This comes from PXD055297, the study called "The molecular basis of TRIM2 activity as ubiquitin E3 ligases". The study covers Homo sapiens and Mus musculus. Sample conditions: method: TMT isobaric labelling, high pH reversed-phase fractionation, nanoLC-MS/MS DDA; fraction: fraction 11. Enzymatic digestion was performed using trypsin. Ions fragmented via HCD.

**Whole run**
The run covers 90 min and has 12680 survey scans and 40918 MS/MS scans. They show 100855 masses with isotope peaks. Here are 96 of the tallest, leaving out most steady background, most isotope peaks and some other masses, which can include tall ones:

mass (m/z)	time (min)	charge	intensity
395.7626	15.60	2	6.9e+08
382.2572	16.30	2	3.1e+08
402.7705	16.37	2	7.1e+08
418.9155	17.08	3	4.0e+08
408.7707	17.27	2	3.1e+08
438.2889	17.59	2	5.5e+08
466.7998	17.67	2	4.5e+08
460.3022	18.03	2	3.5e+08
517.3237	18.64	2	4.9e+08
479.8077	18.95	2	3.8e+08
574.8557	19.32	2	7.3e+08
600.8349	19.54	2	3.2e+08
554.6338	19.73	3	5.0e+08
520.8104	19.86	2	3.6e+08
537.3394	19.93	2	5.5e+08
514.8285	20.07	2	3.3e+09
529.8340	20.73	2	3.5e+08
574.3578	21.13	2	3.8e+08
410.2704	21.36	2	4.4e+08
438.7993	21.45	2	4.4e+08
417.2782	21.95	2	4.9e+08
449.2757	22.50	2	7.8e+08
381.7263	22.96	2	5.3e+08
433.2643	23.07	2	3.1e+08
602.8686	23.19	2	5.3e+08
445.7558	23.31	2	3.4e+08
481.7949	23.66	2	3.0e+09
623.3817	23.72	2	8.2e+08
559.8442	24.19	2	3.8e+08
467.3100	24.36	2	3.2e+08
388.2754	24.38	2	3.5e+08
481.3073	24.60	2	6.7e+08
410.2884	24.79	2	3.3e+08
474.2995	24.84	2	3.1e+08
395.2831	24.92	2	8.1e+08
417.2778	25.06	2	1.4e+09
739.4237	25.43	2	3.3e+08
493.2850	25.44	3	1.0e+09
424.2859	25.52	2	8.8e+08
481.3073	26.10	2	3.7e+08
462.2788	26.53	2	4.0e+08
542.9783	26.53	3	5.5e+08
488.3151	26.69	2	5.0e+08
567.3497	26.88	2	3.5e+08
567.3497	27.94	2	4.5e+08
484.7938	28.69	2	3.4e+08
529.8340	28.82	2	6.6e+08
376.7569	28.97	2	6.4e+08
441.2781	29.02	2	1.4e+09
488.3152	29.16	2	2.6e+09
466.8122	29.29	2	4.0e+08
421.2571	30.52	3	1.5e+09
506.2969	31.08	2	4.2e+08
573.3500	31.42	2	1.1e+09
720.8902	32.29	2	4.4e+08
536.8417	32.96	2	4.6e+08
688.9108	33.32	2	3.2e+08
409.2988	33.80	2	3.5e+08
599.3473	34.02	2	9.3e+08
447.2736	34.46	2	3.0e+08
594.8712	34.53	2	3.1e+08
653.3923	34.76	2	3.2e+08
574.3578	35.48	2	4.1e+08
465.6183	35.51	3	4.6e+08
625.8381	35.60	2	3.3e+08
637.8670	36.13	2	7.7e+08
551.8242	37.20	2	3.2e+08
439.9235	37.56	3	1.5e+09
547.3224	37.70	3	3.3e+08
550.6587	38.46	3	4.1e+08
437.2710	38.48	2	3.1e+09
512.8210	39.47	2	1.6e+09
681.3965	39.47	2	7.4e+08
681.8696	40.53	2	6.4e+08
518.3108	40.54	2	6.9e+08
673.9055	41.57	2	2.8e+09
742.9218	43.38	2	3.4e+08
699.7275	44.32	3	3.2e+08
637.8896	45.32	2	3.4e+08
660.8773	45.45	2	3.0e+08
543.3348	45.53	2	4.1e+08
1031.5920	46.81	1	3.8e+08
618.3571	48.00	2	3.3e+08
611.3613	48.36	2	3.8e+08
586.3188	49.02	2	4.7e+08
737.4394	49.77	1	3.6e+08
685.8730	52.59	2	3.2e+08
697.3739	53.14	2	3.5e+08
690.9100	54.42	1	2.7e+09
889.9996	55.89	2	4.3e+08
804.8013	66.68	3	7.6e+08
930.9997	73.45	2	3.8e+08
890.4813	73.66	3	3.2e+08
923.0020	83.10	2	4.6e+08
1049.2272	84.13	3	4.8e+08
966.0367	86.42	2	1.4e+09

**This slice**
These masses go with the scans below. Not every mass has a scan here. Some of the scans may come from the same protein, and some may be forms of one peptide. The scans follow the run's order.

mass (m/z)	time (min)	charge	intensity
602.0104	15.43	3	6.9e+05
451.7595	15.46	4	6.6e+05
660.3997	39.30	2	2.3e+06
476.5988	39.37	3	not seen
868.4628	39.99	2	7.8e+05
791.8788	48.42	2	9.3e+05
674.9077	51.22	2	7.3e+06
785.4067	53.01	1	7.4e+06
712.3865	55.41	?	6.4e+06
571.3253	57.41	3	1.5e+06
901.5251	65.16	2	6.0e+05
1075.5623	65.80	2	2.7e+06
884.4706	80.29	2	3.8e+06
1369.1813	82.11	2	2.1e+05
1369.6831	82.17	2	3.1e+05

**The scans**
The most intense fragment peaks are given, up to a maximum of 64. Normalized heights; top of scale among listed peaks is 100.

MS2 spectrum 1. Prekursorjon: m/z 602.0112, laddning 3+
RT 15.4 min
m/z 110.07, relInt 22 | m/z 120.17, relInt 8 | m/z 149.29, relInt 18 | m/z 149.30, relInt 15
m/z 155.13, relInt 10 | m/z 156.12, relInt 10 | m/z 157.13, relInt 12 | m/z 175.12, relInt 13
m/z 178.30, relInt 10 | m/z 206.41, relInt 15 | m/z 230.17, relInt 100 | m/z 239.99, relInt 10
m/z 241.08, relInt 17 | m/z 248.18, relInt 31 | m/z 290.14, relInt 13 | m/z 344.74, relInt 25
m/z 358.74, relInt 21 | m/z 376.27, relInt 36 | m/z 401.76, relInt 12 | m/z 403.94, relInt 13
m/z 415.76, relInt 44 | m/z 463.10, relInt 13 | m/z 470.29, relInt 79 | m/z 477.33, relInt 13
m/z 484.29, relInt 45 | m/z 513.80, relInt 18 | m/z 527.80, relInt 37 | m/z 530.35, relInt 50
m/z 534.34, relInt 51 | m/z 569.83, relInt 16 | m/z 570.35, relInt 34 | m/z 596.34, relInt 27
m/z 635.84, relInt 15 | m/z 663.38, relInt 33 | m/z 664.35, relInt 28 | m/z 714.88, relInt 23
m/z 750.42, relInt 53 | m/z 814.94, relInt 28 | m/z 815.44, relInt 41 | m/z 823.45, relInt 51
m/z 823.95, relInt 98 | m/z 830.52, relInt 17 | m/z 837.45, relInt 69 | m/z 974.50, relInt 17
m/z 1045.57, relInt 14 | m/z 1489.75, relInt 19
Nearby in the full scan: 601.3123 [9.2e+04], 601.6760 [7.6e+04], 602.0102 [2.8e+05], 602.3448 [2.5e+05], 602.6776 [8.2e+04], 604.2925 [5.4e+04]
Peak labels: y1 (376.27), y2 (477.33), y3 (534.34), y4 (663.38), y5 (750.42), y6 (837.45), y7 (974.50), b2++ (358.74), b3 (830.52), b3++ (415.76), b4++ (484.29), b5++ (527.80), b7++ (635.84), b8++ (664.35), b9++ (714.88), precursor-NH3+++ (596.34), immonium H (110.07), tag ion (230.17)
Proposed sequence: (+229.16)-K(+229.16)ENHSSEGTK(+229.16) - 99%
From: Putative RNA-binding protein 15B (Rbm15b, Q6PHZ5)

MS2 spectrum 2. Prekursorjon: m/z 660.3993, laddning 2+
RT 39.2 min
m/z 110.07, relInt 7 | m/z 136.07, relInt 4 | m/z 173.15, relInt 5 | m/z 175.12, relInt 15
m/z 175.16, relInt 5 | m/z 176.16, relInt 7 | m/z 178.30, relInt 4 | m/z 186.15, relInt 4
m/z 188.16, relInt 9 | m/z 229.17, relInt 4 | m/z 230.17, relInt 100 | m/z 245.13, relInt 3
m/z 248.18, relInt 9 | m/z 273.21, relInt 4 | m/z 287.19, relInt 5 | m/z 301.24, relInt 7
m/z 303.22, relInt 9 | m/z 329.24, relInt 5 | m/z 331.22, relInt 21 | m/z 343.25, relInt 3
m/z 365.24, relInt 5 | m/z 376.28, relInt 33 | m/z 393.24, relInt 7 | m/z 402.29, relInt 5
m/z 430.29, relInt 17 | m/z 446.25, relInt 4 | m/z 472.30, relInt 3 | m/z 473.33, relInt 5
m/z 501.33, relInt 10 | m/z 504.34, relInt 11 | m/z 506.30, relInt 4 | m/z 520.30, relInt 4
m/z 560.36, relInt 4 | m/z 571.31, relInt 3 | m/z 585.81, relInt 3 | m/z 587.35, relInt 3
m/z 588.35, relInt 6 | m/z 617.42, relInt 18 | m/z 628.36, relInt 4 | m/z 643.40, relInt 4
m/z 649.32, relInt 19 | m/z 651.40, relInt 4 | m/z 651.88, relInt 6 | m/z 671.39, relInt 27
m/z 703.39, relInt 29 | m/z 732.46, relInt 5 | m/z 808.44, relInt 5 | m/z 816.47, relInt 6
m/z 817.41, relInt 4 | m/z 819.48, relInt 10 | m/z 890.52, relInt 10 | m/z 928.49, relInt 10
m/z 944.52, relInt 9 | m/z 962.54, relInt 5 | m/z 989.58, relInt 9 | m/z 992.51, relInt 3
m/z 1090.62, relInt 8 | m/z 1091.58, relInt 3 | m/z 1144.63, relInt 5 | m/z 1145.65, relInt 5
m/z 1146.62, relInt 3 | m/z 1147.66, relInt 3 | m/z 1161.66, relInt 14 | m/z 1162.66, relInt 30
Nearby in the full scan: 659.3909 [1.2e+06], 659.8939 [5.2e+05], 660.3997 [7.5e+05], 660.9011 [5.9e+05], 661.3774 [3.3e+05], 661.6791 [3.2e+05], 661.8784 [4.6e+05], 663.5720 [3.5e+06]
Peak labels: y1 (376.28), y2 (504.34), y3 (617.42), y4 (732.46), y5 (819.48), y6 (890.52), y7 (989.58), b1 (331.22), b2 (430.29), b3 (501.33), b4 (588.35), b5 (703.39), b6 (816.47), b7 (944.52), a1 (303.22), a2 (402.29), a3 (473.33), precursor-H2O++ (651.40), precursor-NH3++ (651.88), tag ion (230.17)
Proposed sequence: (+229.16)-TVASDLQK(+229.16) - 99%
From: SH3 domain-binding protein 5-like (Sh3bp5l, Q99LH9)

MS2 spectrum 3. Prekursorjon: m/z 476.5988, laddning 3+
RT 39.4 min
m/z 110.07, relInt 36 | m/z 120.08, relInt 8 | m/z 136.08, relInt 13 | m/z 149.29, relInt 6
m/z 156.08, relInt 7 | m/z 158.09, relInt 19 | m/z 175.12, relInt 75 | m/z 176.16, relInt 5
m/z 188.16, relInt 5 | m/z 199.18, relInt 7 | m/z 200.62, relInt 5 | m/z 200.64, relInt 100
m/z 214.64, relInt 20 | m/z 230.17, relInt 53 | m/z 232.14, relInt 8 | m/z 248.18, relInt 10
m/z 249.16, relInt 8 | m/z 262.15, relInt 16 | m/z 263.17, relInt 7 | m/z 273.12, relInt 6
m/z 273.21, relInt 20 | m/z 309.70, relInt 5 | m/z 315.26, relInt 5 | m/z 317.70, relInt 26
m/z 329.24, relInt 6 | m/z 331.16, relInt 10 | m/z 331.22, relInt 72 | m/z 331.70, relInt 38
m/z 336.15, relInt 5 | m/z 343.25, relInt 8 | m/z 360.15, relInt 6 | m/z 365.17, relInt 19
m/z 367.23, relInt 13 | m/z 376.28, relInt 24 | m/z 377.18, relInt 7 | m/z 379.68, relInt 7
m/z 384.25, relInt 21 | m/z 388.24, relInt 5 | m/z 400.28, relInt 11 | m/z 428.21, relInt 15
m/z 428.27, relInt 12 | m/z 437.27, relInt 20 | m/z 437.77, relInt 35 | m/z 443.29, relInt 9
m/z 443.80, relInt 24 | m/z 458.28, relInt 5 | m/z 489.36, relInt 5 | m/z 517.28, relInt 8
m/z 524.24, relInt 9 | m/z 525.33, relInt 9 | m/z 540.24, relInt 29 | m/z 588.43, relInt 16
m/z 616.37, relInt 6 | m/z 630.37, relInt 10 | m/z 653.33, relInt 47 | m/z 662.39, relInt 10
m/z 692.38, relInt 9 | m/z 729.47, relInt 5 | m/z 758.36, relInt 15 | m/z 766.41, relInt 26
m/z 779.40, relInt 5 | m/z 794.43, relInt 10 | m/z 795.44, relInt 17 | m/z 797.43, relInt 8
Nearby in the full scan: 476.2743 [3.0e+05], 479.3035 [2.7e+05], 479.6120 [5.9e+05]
Peak labels: y1 (175.12), y3 (377.18), y4 (540.24), y5 (653.33), y6 (766.41), b1 (331.22), b2 (428.27), b3 (525.33), b4 (662.39), b4++ (331.70), b5++ (388.24), y1-NH3 (158.09), y2-NH3 (273.12), y3-NH3 (360.15), a2 (400.28), immonium H (110.07), immonium Y (136.08), tag ion (230.17)
Proposed sequence: (+229.16)-TPPHLLYSDR - 99%
From: Putative RNA-binding protein 15B (Rbm15b, Q6PHZ5)

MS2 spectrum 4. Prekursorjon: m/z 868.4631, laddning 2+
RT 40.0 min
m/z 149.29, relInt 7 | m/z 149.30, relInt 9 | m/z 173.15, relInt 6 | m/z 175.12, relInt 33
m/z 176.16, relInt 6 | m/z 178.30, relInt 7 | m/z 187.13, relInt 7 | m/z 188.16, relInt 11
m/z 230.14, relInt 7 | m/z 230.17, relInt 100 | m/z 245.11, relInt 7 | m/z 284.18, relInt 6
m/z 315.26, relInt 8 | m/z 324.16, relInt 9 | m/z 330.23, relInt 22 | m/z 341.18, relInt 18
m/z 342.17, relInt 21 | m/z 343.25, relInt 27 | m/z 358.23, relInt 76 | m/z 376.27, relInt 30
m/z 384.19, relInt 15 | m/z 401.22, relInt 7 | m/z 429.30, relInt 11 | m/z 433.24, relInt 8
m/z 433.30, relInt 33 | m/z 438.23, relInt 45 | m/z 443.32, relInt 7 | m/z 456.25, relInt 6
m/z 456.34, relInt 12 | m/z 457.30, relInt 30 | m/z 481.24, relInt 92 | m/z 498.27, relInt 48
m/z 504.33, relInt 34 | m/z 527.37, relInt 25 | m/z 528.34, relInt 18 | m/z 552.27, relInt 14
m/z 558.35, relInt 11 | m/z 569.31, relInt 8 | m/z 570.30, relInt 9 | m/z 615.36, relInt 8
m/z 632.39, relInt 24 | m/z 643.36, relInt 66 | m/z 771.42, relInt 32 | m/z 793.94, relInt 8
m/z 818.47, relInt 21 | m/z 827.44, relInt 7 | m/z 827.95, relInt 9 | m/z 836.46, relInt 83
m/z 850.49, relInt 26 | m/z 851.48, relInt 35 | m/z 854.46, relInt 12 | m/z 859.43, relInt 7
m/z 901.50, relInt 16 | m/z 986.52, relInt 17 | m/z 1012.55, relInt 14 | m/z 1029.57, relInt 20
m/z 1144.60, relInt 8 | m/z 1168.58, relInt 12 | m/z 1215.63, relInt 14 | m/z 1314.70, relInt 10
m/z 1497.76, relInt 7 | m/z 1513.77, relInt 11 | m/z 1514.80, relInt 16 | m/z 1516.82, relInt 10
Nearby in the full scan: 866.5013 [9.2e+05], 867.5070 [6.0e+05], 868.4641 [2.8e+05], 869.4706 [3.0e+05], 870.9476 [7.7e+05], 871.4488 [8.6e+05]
Peak labels: y1 (376.27), y2 (433.30), y3 (504.33), y4 (632.39), y5 (818.47), b1 (358.23), b2 (457.30), b3 (528.34), b4 (643.36), b5 (771.42), y4-NH3 (615.36), y7-CH4SO (1029.57), y8-CH4SO (1144.60), y9-CH4SO (1215.63), y10-CH4SO (1314.70), b6-CH4SO (854.46), a1 (330.23), a2 (429.30), precursor-CH4SO++ (836.46), tag ion (230.17)
Proposed sequence: (+229.16)-QVADQM(+15.99)WQAGK(+229.16) - 99%
From: Protein YIPF3 (Yipf3, Q3UDR8)

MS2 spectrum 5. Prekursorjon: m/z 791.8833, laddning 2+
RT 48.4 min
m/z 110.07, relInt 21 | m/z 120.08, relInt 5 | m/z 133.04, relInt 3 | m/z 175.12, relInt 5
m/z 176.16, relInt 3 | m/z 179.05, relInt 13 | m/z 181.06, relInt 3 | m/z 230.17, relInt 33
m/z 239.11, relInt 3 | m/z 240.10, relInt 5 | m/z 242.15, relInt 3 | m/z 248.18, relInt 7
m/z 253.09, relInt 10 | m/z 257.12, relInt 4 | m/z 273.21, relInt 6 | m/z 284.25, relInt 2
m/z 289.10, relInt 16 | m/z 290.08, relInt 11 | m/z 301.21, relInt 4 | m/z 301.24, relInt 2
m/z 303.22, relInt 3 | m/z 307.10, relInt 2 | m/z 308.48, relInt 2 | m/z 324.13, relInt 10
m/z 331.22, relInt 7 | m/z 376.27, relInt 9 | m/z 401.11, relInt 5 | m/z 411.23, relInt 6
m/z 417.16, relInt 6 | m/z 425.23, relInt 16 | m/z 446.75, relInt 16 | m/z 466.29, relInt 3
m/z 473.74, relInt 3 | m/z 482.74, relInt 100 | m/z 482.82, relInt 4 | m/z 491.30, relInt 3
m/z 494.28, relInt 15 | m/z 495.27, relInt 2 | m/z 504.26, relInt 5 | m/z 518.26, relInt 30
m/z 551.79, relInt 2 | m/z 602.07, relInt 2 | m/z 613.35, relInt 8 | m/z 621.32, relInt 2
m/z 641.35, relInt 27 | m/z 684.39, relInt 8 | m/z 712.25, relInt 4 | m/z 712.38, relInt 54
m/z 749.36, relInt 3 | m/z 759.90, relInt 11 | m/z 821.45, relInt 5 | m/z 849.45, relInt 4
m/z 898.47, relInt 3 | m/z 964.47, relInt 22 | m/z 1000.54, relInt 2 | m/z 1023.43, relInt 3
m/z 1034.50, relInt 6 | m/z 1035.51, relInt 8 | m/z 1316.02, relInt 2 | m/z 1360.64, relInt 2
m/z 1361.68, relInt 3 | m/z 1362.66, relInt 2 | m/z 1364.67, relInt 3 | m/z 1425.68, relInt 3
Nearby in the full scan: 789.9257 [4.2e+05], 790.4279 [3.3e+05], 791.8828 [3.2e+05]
Peak labels: y1 (179.05), y2 (307.10), b1 (331.22), b2 (494.28), b3 (641.35), b4 (712.38), b5 (849.45), b5++ (425.23), b6 (964.47), b6++ (482.74), b7 (1035.51), b7++ (518.26), y2-H2O (289.10), y2-NH3 (290.08), y3-H2O (417.16), b6-H2O++ (473.74), a1 (303.22), a2 (466.29), a3 (613.35), a4 (684.39), a5 (821.45), LQ internal (242.15), HD internal (253.09), QQ internal (257.12), AHD internal (324.13), immonium H (110.07), immonium F (120.08), immonium C(cam) (133.04), tag ion (230.17)
Proposed sequence: (+229.16)-TYFAHDALQQC(+57.02) - 99%
From: Small ribosomal subunit protein uS17m (Mrps17, Q9CQE3)

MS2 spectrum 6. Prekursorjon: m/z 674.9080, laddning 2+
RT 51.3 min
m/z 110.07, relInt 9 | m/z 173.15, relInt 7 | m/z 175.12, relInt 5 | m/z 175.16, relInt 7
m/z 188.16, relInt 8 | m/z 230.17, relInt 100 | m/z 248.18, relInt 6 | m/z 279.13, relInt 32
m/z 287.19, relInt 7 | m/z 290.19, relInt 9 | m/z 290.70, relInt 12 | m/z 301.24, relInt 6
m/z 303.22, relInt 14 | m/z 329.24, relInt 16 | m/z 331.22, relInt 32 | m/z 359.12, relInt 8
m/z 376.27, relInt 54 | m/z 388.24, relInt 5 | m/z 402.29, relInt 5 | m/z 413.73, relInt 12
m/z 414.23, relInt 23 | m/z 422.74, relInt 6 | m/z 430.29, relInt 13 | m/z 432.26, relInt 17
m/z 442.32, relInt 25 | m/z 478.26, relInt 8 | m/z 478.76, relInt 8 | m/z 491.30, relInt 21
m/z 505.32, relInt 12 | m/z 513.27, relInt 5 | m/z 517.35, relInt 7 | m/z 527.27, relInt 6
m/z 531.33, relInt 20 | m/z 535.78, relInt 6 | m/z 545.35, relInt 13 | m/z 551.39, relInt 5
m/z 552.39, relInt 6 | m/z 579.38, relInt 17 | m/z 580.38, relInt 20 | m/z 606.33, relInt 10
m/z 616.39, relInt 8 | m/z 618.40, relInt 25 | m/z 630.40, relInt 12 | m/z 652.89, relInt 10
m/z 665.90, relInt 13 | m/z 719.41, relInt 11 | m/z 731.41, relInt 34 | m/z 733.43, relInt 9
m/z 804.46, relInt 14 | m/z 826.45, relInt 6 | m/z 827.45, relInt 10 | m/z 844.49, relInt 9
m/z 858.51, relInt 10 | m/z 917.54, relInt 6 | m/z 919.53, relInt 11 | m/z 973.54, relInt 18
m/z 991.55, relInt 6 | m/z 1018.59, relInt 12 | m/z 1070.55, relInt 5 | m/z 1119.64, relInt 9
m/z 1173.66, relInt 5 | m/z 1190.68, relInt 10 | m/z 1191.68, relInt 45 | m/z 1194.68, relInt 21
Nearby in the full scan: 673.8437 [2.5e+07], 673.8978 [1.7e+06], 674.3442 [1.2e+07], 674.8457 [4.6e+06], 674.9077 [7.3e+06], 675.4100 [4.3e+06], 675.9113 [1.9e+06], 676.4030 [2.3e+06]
Peak labels: y1 (376.27), y2 (491.30), y3 (606.33), y4 (719.41), y6 (919.53), y7 (1018.59), b1 (331.22), b2 (430.29), b3 (531.33), b4 (630.40), b6 (858.51), b7 (973.54), a1 (303.22), a2 (402.29), precursor-H2O++ (665.90), tag ion (230.17)
Proposed sequence: (+229.16)-TVTVLDDK(+229.16) - 99%
From: Transmembrane protein 132C (Tmem132c, Q8CEF9)

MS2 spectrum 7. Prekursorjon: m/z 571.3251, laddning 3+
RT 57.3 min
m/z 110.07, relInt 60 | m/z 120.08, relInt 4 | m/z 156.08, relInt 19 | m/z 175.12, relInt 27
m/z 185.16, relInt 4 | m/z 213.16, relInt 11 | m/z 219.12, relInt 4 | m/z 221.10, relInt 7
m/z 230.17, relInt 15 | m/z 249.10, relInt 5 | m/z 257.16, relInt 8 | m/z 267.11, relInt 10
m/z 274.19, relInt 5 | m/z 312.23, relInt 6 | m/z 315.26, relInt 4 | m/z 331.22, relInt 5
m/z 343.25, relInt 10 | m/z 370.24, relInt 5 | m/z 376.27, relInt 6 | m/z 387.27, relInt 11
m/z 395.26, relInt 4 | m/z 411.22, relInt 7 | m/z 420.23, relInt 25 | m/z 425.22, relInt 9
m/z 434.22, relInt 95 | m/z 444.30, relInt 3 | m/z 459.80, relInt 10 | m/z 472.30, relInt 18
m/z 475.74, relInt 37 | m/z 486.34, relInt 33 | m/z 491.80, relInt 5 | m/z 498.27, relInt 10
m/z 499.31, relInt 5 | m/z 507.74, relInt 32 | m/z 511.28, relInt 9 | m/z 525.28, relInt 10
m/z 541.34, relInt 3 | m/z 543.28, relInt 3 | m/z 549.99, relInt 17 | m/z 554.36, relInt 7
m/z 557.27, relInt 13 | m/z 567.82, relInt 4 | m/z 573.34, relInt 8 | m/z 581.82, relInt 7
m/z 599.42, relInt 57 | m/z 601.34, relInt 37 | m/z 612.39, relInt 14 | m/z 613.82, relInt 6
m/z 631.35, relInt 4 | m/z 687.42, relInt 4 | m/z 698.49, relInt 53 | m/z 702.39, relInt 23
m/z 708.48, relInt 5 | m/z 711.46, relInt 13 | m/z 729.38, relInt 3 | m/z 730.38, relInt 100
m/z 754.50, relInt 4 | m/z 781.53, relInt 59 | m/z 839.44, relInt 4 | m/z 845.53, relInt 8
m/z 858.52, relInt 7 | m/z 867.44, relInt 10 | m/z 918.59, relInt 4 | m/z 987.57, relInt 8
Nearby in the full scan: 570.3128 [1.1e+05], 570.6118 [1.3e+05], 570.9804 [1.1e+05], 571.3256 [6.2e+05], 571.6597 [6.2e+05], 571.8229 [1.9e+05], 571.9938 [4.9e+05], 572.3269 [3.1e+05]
Peak labels: y1 (175.12), y2 (274.19), y3 (387.27), y4 (486.34), y5 (599.42), y6 (698.49), y7 (845.53), y8++ (491.80), b1 (343.25), b2 (472.30), b3 (601.34), b4 (730.38), b5 (867.44), b5++ (434.22), b6++ (507.74), b7++ (557.27), b8++ (613.82), y2-NH3 (257.16), y3-NH3 (370.24), y7-CH4SO (781.53), y8-CH4SO (918.59), y8-CH4SO++ (459.80), b5-H2O++ (425.22), a1 (315.26), a2 (444.30), a3 (573.34), a4 (702.39), a5 (839.44), precursor-CH4SO+++ (549.99), VI-CO internal (185.16), VI internal (213.16), EH-H2O internal (249.10), EH internal (267.11), VIV internal (312.23), immonium H (110.07), tag ion (230.17)
Proposed sequence: (+229.16)-LEEEHM(+15.99)VIVIVR - 99%
From: Putative RNA-binding protein 15B (Rbm15b, Q6PHZ5)

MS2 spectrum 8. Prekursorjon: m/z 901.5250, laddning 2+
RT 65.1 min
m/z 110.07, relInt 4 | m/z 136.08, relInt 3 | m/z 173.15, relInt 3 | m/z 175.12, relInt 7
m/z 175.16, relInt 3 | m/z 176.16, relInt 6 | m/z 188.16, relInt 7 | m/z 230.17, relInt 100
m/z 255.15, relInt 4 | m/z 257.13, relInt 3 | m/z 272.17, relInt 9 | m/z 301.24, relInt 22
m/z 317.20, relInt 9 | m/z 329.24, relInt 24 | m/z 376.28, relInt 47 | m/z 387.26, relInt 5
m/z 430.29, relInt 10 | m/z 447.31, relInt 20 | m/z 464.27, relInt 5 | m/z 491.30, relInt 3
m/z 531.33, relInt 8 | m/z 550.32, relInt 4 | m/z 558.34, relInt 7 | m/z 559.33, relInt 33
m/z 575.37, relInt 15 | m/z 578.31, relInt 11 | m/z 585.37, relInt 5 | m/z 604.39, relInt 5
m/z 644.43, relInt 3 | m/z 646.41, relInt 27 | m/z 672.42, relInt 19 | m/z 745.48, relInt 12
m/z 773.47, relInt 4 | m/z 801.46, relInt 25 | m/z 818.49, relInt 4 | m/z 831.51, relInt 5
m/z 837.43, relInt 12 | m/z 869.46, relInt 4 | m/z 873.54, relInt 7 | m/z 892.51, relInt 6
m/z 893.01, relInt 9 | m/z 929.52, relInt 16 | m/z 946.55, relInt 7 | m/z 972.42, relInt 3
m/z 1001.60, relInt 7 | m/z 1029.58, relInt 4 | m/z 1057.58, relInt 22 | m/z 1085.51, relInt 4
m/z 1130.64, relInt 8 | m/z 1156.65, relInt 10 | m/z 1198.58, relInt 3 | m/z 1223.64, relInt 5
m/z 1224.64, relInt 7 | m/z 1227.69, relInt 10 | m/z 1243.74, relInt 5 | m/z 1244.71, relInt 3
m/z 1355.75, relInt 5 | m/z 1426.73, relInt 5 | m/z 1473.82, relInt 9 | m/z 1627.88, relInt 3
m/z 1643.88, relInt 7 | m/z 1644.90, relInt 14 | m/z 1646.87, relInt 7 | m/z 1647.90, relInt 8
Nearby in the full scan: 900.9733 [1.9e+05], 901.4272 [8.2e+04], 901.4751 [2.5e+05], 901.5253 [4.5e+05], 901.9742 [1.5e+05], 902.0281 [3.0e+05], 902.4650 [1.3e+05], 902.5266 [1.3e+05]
Peak labels: y1 (376.28), y2 (447.31), y3 (575.37), y4 (646.41), y5 (745.48), y6 (873.54), y7 (1001.60), y8 (1130.64), y9 (1243.74), y11 (1473.82), b1 (329.24), b2 (430.29), b3 (559.33), b4 (672.42), b5 (801.46), b6 (929.52), b7 (1057.58), b8 (1156.65), b9 (1227.69), b10 (1355.75), y3-NH3 (558.34), a1 (301.24), a3 (531.33), a7 (1029.58), precursor-NH3++ (893.01), QQ internal (257.13), tag ion (230.17)
Proposed sequence: (+229.16)-VTELEQQVAQAK(+229.16) - 99%
From: SH3 domain-binding protein 5-like (Sh3bp5l, Q99LH9)

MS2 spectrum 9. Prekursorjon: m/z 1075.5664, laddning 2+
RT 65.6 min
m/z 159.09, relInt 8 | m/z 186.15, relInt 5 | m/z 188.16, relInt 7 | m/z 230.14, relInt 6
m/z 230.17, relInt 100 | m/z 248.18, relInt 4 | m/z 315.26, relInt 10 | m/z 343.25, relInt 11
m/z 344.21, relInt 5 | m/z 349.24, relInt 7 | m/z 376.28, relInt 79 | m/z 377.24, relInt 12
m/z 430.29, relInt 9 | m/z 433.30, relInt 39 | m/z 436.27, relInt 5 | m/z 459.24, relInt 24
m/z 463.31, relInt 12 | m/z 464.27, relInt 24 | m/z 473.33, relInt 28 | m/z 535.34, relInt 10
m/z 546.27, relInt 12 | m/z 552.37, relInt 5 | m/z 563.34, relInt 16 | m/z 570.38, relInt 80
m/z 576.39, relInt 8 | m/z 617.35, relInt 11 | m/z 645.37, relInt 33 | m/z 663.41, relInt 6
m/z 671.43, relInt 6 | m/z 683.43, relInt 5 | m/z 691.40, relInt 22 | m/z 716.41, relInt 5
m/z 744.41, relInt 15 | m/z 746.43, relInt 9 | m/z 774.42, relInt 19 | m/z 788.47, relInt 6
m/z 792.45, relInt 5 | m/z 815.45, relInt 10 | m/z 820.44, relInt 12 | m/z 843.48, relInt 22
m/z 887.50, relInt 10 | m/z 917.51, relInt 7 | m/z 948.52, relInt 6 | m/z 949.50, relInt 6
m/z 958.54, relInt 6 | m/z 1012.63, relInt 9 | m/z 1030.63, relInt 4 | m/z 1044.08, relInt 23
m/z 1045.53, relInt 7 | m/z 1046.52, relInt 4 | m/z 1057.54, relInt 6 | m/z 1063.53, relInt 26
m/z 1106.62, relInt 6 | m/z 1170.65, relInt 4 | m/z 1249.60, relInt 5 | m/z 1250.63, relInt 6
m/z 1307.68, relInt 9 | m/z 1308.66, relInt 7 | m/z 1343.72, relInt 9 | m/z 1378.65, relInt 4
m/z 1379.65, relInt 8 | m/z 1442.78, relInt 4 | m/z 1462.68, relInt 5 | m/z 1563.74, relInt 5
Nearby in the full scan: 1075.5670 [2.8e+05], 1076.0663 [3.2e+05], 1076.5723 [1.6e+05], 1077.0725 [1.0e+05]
Peak labels: y1 (376.28), y2 (473.33), y3 (570.38), y4 (671.43), b1 (377.24), b2 (464.27), b3 (563.34), b4 (691.40), b5 (820.44), b7 (1063.53), b8 (1249.60), b9 (1378.65), y3-H2O (552.37), b10-NH3 (1462.68), a1 (349.24), a2 (436.27), a3 (535.34), a4 (663.41), a5 (792.45), immonium W (159.09), tag ion (230.17)
Proposed sequence: (+229.16)-FSVQEQDWETTPPK(+229.16) - 99%
From: Ribosomal RNA small subunit methyltransferase NEP1 (Emg1, O35130)
Looks chimeric with: (+229.16)-NDSVVAGGGAIEM(+15.99)ELSK(+229.16) (2+), giving b2 (459.24), y2 (463.31), b3 (546.27), y3 (576.39), b5 (744.41), b6 (815.45), b10 (1057.54)

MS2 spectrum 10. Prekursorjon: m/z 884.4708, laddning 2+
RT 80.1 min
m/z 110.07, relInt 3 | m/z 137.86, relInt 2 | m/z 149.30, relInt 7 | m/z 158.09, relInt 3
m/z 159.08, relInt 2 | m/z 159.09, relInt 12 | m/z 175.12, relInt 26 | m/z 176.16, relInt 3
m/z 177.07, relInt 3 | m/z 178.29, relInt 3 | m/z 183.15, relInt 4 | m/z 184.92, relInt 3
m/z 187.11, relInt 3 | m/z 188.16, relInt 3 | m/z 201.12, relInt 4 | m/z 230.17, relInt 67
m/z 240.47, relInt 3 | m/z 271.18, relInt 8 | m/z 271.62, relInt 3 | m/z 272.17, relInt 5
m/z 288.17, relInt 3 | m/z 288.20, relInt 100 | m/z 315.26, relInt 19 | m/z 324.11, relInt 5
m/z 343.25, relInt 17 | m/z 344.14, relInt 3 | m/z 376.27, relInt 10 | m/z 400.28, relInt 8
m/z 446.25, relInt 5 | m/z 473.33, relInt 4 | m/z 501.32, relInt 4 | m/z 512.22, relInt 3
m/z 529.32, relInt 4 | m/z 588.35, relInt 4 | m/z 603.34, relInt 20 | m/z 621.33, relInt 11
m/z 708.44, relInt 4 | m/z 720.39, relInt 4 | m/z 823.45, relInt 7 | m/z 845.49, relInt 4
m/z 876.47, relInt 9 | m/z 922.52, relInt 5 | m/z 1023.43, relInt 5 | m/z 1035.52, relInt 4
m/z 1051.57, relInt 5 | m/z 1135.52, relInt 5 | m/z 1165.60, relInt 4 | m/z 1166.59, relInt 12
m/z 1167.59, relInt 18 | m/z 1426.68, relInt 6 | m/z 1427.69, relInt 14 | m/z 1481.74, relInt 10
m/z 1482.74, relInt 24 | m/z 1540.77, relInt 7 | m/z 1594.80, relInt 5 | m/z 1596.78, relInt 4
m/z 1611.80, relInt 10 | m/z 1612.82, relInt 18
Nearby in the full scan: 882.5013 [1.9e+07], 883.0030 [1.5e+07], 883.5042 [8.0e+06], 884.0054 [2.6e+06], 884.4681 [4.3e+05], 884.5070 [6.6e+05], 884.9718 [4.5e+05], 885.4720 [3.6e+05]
Peak labels: y1 (175.12), y2 (288.20), y5 (603.34), b1 (343.25), b2 (400.28), b3 (501.32), b9 (1165.60), y1-NH3 (158.09), y2-NH3 (271.18), a1 (315.26), a3 (473.33), VED internal (344.14), tag ion (230.17)
Proposed sequence: (+229.16)-IGTSFSVEDISDIR - 99%
From: Ribosomal RNA small subunit methyltransferase NEP1 (Emg1, O35130)

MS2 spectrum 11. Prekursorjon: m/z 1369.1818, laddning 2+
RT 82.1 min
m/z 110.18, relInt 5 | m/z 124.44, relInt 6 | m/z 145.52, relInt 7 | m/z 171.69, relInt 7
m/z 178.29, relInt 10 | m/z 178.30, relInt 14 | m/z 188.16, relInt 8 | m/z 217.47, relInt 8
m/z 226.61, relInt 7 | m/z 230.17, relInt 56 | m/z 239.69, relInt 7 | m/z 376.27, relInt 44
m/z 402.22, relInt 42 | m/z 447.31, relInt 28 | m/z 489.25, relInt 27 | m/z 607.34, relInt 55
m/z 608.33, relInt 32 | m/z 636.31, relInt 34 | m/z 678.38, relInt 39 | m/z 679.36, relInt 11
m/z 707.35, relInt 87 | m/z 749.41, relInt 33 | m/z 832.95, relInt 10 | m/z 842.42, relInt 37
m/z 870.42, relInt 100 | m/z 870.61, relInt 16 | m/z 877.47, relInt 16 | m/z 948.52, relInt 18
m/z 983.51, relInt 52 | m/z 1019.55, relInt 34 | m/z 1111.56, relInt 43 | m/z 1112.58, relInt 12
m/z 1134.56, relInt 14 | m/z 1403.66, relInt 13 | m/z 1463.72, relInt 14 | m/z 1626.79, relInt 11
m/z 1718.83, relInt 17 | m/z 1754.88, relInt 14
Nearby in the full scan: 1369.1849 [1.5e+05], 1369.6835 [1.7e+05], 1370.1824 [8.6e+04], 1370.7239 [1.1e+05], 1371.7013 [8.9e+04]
Peak labels: y1 (376.27), y2 (447.31), y3 (607.34), y4 (678.38), y5 (749.41), y6 (877.47), y7 (948.52), y8 (1019.55), y12 (1463.72), y13 (1626.79), b2 (402.22), b3 (489.25), b4 (636.31), b5 (707.35), b6 (870.42), b7 (983.51), b8 (1111.56), b10 (1403.66), a6 (842.42), tag ion (230.17)
Proposed sequence: (+229.16)-GDSFAYIQYESLDAAQAAC(+57.02)AK(+229.16) - 99%
From: Putative RNA-binding protein 15B (Rbm15b, Q6PHZ5)

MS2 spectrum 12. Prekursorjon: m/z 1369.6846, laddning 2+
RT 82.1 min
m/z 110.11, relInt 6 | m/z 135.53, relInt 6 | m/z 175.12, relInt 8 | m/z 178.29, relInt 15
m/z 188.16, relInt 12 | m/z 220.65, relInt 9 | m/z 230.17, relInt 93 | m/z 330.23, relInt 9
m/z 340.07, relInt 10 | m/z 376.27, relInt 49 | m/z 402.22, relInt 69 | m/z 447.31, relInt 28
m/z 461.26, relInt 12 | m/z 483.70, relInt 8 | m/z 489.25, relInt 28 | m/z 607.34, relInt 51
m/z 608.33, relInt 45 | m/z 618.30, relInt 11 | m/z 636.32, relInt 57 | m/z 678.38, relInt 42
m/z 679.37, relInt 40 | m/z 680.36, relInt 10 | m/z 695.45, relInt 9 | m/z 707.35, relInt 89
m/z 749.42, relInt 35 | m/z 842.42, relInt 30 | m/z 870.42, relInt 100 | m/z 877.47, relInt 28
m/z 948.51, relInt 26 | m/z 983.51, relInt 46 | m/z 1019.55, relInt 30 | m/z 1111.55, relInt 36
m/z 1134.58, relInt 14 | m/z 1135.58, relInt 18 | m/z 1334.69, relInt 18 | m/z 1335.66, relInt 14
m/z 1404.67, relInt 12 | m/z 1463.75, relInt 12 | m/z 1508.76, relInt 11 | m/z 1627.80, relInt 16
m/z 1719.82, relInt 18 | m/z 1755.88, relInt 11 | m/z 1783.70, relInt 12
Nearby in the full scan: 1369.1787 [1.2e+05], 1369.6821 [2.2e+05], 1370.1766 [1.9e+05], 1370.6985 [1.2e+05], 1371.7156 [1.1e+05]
Peak labels: y1 (376.27), y2 (447.31), y3 (607.34), y4 (678.38), y5 (749.42), y6 (877.47), y7 (948.51), y8 (1019.55), y9 (1134.58), y11 (1334.69), b2 (402.22), b3 (489.25), b4 (636.32), b5 (707.35), b6 (870.42), b7 (983.51), b8 (1111.55), b4-H2O (618.30), a3 (461.26), a6 (842.42), tag ion (230.17), y9 M+1 (1135.58)
Proposed sequence: (+229.16)-GDSFAYIQYESLDAAQAAC(+57.02)AK(+229.16) isolated at M+1 - 99%
From: Putative RNA-binding protein 15B (Rbm15b, Q6PHZ5)

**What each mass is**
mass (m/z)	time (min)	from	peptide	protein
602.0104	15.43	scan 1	(+229.16)-K(+229.16)ENHSSEGTK(+229.16)	Rbm15b
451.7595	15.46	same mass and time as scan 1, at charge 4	(+229.16)-K(+229.16)ENHSSEGTK(+229.16)	Rbm15b
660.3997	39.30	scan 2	(+229.16)-TVASDLQK(+229.16)	Sh3bp5l
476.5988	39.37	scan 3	(+229.16)-TPPHLLYSDR	Rbm15b
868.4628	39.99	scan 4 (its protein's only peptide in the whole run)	(+229.16)-QVADQM(+15.99)WQAGK(+229.16)	Yipf3 (rests on one peptide)
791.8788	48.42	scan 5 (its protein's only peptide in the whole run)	(+229.16)-TYFAHDALQQC(+57.02)	Mrps17 (rests on one peptide)
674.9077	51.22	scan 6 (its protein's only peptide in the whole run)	(+229.16)-TVTVLDDK(+229.16)	Tmem132c (rests on one peptide)
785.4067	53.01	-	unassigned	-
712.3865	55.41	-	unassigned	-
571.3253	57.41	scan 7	(+229.16)-LEEEHM(+15.99)VIVIVR	Rbm15b
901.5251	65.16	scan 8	(+229.16)-VTELEQQVAQAK(+229.16)	Sh3bp5l
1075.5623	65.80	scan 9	(+229.16)-FSVQEQDWETTPPK(+229.16)	Emg1
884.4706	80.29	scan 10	(+229.16)-IGTSFSVEDISDIR	Emg1
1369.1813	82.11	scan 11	(+229.16)-GDSFAYIQYESLDAAQAAC(+57.02)AK(+229.16)	Rbm15b
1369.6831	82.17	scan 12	(+229.16)-GDSFAYIQYESLDAAQAAC(+57.02)AK(+229.16) isolated at M+1	Rbm15b

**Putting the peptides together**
- Scans 1, 3, 7, 11 and 12: 4 peptides of Putative RNA-binding protein 15B (Rbm15b, Q6PHZ5). These scans cover residues 448-468, 529-538, 634-643 and 873-884 of its 887 residues.
- Scans 2 and 8: 2 peptides of SH3 domain-binding protein 5-like (Sh3bp5l, Q99LH9). These scans cover residues 243-254 and 339-346 of its 392 residues.
- Scans 9 and 10: 2 peptides of Ribosomal RNA small subunit methyltransferase NEP1 (Emg1, O35130). These scans cover residues 15-28 and 174-187 of its 244 residues.